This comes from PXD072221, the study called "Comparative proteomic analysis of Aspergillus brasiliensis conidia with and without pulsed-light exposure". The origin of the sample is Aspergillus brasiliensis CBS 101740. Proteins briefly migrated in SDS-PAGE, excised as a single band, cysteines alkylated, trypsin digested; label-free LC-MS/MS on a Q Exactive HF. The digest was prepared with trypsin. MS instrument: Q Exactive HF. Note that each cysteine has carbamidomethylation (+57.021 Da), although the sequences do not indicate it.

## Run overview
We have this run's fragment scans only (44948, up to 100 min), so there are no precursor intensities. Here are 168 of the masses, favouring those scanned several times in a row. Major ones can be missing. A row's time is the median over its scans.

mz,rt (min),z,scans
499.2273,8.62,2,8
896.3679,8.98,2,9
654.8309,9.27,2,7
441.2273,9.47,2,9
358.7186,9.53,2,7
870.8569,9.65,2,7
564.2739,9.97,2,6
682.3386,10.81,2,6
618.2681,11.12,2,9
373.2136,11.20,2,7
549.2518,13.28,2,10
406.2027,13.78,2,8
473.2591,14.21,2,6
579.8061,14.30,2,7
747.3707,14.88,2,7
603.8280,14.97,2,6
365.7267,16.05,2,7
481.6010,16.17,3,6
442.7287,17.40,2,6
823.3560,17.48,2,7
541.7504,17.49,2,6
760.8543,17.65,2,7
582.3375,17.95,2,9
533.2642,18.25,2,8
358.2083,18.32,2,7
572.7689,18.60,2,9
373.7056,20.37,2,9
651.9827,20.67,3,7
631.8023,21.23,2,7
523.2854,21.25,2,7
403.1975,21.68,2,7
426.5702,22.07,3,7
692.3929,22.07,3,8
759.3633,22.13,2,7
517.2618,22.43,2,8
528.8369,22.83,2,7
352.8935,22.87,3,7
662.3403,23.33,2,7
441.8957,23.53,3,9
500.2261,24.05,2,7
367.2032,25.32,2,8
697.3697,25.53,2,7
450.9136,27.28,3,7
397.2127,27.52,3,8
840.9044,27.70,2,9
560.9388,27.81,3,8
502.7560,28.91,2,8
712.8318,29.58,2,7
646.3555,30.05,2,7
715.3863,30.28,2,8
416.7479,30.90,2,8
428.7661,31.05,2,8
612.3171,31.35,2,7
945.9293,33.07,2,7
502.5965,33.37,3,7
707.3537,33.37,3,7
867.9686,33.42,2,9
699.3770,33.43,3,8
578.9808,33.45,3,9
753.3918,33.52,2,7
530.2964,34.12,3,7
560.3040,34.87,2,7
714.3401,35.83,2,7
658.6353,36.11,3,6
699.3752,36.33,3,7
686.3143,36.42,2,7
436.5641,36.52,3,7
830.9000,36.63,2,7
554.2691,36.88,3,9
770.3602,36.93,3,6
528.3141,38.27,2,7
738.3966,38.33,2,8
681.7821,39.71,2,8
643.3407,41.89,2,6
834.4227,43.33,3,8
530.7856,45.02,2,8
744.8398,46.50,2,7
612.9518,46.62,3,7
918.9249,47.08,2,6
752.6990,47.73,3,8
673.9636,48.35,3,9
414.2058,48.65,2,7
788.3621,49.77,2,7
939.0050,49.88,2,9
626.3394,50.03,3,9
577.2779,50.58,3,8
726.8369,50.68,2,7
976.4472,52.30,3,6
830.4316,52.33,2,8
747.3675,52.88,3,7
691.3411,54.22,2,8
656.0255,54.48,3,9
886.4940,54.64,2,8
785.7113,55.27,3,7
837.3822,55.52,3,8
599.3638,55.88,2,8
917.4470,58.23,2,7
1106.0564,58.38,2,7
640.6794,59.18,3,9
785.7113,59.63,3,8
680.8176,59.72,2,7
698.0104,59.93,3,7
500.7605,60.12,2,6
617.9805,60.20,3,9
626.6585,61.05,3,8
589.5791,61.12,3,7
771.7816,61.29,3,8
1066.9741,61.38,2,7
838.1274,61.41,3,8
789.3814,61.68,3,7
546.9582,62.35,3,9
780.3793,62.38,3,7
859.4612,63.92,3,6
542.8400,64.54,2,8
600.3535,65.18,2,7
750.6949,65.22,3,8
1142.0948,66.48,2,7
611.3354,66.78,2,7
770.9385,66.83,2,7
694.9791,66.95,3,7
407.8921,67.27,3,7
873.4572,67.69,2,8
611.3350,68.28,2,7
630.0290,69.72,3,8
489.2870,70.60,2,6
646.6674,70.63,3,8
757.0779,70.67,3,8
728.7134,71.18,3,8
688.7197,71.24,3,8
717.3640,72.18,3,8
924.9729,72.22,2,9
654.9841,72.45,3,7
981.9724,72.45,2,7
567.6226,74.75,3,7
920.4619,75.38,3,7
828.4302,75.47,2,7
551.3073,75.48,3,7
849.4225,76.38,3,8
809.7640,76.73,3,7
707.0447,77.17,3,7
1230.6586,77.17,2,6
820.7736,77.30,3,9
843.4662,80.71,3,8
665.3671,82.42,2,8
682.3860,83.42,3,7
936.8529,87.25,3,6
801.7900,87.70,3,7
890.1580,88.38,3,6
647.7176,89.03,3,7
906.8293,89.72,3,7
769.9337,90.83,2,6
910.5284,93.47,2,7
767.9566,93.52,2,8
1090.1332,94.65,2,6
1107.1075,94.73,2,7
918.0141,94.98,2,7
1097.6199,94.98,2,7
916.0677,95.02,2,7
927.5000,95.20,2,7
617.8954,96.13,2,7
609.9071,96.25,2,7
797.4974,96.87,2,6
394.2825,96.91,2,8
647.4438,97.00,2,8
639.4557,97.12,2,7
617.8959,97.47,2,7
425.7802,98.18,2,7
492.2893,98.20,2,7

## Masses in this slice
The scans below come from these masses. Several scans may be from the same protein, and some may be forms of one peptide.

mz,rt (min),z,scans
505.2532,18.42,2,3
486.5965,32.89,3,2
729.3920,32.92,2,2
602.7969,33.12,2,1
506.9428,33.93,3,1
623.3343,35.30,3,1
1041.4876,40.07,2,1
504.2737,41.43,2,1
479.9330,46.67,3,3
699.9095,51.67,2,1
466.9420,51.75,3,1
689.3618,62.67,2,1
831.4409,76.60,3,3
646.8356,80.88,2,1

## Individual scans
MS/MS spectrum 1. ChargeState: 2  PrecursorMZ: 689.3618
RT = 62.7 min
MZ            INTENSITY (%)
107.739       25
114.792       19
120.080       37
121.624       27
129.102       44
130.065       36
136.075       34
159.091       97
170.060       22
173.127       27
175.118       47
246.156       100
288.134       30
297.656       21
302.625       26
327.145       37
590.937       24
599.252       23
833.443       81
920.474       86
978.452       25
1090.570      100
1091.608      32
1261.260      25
Proposed sequence: WTGISPLYVDAR [90%]
Peak assignments:
136.075 → imm(Y)
159.091 → imm(W)
175.118 → y1
246.156 → y2
288.134 → b2
327.145 → b3-H2O
833.443 → y7
920.474 → y8
1090.570 → y10

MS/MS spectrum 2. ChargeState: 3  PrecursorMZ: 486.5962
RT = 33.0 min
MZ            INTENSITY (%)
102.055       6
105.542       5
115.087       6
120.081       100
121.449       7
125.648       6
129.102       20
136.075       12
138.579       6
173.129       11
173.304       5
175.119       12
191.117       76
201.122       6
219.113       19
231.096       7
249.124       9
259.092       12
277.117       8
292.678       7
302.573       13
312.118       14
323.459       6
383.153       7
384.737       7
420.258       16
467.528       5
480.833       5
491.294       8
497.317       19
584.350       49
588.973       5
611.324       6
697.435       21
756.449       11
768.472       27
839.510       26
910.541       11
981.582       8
Proposed sequence: AFEEAAAAISPKPR [99%]
Peak assignments:
102.055 → imm(E)
120.081 → imm(F)
173.129 → IS-CO internal
175.119 → y1
191.117 → a2
201.122 → IS internal
219.113 → b2
231.096 → EE-CO internal
249.124 → FE-CO internal
259.092 → EE internal
277.117 → FE internal
292.678 → y5++
384.737 → y7++
420.258 → y8++
491.294 → y10++
497.317 → y4
584.350 → y5
611.324 → y12-H2O++
697.435 → y6
768.472 → y7
839.510 → y8
910.541 → y9
981.582 → y10

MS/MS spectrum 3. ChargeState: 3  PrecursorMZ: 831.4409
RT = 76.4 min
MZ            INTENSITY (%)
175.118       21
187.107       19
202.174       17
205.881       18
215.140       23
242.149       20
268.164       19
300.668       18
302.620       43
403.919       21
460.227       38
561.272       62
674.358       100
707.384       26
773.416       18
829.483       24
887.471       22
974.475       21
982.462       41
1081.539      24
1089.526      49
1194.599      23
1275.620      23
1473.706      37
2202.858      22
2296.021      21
Proposed sequence: FLTTVATLATPTSVDSNVLTGNNR [90%]
Peak assignments:
175.118 → y1
187.107 → SV internal
215.140 → LT internal
460.227 → y4
561.272 → y5
674.358 → y6
773.416 → y7
829.483 → b8-H2O
887.471 → y8
1089.526 → y10
1275.620 → y12
1473.706 → y14

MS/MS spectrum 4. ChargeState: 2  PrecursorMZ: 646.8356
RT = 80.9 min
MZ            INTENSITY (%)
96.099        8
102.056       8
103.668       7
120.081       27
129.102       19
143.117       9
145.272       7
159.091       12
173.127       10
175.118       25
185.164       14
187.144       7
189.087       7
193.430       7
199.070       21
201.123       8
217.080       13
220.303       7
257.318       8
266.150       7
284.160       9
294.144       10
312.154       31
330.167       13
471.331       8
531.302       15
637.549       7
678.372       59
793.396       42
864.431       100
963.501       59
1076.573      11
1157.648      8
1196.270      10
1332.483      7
Proposed sequence: ESIVADFGLWR [99%]
Peak assignments:
102.056 → a1
120.081 → imm(F)
159.091 → imm(W)
173.127 → SI-CO internal
175.118 → y1
189.087 → a2
199.070 → b2-H2O
201.123 → SI internal
217.080 → b2
312.154 → b3-H2O
330.167 → b3
531.302 → y4
678.372 → y5
793.396 → y6
864.431 → y7
963.501 → y8
1076.573 → y9

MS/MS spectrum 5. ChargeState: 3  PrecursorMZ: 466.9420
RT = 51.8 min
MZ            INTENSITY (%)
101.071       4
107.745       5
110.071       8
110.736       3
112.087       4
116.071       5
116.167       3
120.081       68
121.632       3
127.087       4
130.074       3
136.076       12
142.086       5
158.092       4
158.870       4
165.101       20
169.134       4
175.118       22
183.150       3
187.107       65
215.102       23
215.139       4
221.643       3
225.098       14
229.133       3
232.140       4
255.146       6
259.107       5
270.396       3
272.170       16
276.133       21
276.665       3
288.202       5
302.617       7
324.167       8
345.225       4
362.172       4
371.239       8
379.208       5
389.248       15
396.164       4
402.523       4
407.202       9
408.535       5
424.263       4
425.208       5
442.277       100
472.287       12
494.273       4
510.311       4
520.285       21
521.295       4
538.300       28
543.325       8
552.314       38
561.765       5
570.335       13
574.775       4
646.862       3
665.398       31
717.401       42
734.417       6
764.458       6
Proposed sequence: SHVTLPVIYTIR [99%]
Peak assignments:
110.071 → imm(H)
112.087 → imm(R-NH3)
136.076 → imm(Y)
158.092 → y1-NH3
175.118 → y1
225.098 → b2
276.665 → y4++
288.202 → y2
324.167 → b3
371.239 → y3-H2O
389.248 → y3
407.202 → b4-H2O
424.263 → b8++
425.208 → b4
520.285 → b5-H2O
538.300 → b5
552.314 → y4
665.398 → y5
734.417 → b7
764.458 → y6
Probably mixed in: DVFQPLGR/2 at m/z 466.25, with b2 215.102, y2 232.140, y3 345.225, b3 362.172, y4 442.277, y5 570.335, y6 717.401

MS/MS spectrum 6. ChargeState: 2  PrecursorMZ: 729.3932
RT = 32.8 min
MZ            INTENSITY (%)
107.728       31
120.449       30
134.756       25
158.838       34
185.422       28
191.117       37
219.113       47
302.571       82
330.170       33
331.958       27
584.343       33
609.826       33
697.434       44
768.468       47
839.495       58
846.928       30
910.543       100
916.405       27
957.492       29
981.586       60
The same neutral mass as scan 2, in a different charge state and at about the same time. The peaks in common include scan 2's b2, y5, y6, y7, y8, y9 and y10.
Proposed sequence: AFEEAAAAISPKPR [99%]
Peak assignments:
191.117 → a2
219.113 → b2
584.343 → y5
697.434 → y6
768.468 → y7
839.495 → y8
910.543 → y9
981.586 → y10

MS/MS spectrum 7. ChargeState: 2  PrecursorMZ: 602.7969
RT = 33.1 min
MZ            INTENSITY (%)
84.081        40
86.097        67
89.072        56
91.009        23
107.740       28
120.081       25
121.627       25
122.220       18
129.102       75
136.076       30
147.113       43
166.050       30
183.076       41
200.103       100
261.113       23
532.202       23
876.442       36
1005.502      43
Proposed sequence: AQEVDADMVVK [90%]
Peak assignments:
84.081 → imm(K-NH3)
129.102 → y1-H2O
147.113 → y1
183.076 → b2-NH3
200.103 → b2
876.442 → y8
1005.502 → y9

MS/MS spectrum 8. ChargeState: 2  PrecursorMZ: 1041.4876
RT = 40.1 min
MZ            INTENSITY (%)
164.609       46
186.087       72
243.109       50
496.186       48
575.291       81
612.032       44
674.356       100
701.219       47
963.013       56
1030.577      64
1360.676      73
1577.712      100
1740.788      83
Proposed sequence: NAGVYGCSGDASAVVVGGGGTAR [90%]
Peak assignments:
186.087 → b2
243.109 → b3
575.291 → y7
674.356 → y8
1030.577 → y12
1360.676 → y16
1577.712 → y18
1740.788 → y19

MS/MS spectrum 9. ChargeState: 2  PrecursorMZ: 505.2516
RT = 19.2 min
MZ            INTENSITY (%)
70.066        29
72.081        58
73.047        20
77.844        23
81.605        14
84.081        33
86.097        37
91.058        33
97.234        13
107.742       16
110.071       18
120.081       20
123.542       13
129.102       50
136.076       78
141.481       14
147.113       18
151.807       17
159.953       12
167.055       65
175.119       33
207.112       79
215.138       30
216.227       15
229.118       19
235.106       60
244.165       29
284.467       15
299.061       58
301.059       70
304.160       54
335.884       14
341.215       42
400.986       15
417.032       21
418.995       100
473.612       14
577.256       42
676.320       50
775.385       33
Proposed sequence: AYVVSADER [99%]
Peak assignments:
72.081 → imm(V)
136.076 → imm(Y)
175.119 → y1
207.112 → a2
235.106 → b2
304.160 → y2
577.256 → y5
676.320 → y6
775.385 → y7

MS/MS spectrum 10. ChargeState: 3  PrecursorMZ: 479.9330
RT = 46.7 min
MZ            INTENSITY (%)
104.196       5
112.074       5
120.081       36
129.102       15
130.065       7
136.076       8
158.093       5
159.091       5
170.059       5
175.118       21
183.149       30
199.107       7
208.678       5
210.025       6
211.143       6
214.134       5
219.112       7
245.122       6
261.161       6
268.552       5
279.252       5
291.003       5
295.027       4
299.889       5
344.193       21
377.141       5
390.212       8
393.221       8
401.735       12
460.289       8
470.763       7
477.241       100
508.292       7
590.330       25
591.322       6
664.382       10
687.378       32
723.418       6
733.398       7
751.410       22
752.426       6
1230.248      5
Proposed sequence: KFAIFGSPISQSR [99%]
Peak assignments:
120.081 → imm(F)
158.093 → y1-NH3
175.118 → y1
183.149 → PI-CO internal
211.143 → PI internal
219.112 → FA internal
245.122 → y2-NH3
261.161 → IF internal
344.193 → y6++
390.212 → y3
460.289 → b4
477.241 → y4
590.330 → y5
664.382 → b6
687.378 → y6
723.418 → a7
733.398 → b7-H2O
751.410 → b7

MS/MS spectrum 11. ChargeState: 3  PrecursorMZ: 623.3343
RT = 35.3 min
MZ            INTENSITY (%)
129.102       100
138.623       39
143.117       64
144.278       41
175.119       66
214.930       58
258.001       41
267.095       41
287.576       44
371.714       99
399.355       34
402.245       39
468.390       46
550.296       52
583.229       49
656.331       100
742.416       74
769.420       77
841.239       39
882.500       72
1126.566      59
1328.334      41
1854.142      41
Proposed sequence: RLEAEGILEDPDKVQR [90%]
Peak assignments:
175.119 → y1
371.714 → y6++
402.245 → y3
550.296 → y9++
656.331 → b6
742.416 → y6
769.420 → b7
882.500 → b8
1126.566 → b10

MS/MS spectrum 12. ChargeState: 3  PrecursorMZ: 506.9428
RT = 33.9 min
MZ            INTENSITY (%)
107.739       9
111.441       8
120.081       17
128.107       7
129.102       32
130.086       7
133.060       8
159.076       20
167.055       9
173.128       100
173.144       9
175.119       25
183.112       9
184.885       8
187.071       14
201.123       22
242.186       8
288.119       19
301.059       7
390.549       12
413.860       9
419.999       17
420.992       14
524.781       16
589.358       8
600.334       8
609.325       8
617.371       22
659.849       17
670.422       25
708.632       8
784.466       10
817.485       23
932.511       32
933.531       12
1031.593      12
Proposed sequence: TVTGEVDSLSNIKR [99%]
Peak assignments:
159.076 → TG internal
173.128 → a2
175.119 → y1
183.112 → b2-H2O
187.071 → GE internal
201.123 → b2
242.186 → IK internal
288.119 → TGE internal
609.325 → y11++
617.371 → y5
659.849 → y12++
817.485 → y7
932.511 → y8

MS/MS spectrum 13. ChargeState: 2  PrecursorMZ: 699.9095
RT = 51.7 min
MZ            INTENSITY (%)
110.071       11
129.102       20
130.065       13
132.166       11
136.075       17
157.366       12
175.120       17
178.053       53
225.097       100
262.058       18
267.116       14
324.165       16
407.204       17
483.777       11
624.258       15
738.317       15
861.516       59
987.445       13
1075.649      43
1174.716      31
The same neutral mass as scan 5, in a different charge state and at about the same time. Recurring here: scan 5's b2, b3 and y1.
Proposed sequence: SHVTLPVIYTIR [90%]
Peak assignments:
110.071 → imm(H)
136.075 → imm(Y)
175.120 → y1
225.097 → b2
324.165 → b3
407.204 → b4-H2O
861.516 → y7
1075.649 → y9
1174.716 → y10

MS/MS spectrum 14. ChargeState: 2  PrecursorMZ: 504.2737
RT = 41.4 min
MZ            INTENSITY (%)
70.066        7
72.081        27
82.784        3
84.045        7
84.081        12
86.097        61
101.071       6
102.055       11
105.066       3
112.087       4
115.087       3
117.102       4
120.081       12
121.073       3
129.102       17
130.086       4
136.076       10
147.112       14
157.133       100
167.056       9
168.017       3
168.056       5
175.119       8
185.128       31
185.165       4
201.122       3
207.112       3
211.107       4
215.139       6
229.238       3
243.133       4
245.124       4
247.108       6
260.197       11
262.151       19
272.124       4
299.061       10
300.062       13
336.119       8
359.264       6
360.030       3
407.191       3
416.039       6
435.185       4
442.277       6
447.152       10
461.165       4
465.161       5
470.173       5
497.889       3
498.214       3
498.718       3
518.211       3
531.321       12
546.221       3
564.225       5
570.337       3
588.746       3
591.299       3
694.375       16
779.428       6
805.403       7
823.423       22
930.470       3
Proposed sequence: ALEYGDVIK [99%]
Peak assignments:
72.081 → imm(V)
84.045 → imm(E-H2O)
84.081 → imm(K-NH3)
86.097 → imm(L/I)
102.055 → imm(E)
129.102 → y1-H2O
130.086 → y1-NH3
136.076 → imm(Y)
147.112 → y1
157.133 → a2
185.128 → b2
215.139 → LE-CO internal
243.133 → LE internal
260.197 → y2
272.124 → GDV internal
336.119 → YGD internal
359.264 → y3
435.185 → YGDV internal
465.161 → EYGD internal
531.321 → y5
694.375 → y6
805.403 → y7-H2O
823.423 → y7

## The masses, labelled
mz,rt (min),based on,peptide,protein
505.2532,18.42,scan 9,AYVVSADER,Pentafunctional AROM polypeptide (A0A1L9UP61)
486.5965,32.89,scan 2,AFEEAAAAISPKPR,Pentafunctional AROM polypeptide (A0A1L9UP61)
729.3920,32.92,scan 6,AFEEAAAAISPKPR,Pentafunctional AROM polypeptide (A0A1L9UP61)
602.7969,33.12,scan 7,AQEVDADMVVK,Pentafunctional AROM polypeptide (A0A1L9UP61)
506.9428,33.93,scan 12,TVTGEVDSLSNIKR,Pentafunctional AROM polypeptide (A0A1L9UP61)
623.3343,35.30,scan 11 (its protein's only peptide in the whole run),RLEAEGILEDPDKVQR,"NADH dehydrogenase [ubiquinone] 1 beta subcomplex subunit 11, mitochondrial (A0A1L9UT43) (rests on one peptide)"
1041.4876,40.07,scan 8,NAGVYGCSGDASAVVVGGGGTAR,Pentafunctional AROM polypeptide (A0A1L9UP61)
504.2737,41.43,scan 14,ALEYGDVIK,Pentafunctional AROM polypeptide (A0A1L9UP61)
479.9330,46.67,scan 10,KFAIFGSPISQSR,Pentafunctional AROM polypeptide (A0A1L9UP61)
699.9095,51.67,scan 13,SHVTLPVIYTIR,Pentafunctional AROM polypeptide (A0A1L9UP61)
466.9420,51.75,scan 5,SHVTLPVIYTIR,Pentafunctional AROM polypeptide (A0A1L9UP61)
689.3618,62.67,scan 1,WTGISPLYVDAR,Pentafunctional AROM polypeptide (A0A1L9UP61)
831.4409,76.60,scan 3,FLTTVATLATPTSVDSNVLTGNNR,Pentafunctional AROM polypeptide (A0A1L9UP61)
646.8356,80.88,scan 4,ESIVADFGLWR,Pentafunctional AROM polypeptide (A0A1L9UP61)

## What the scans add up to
- Scans 1, 2, 3, 4, 5, 6, 7, 8, 9, 10, 12, 13 and 14: 11 peptides of Pentafunctional AROM polypeptide (ASPBRDRAFT_506980, A0A1L9UP61). These scans cover residues 14-24, 59-72, 252-260, 495-518, 1036-1049, 1111-1122, 1201-1209, 1293-1305, 1405-1427, 1505-1515 and 1565-1576 of its 1588 residues.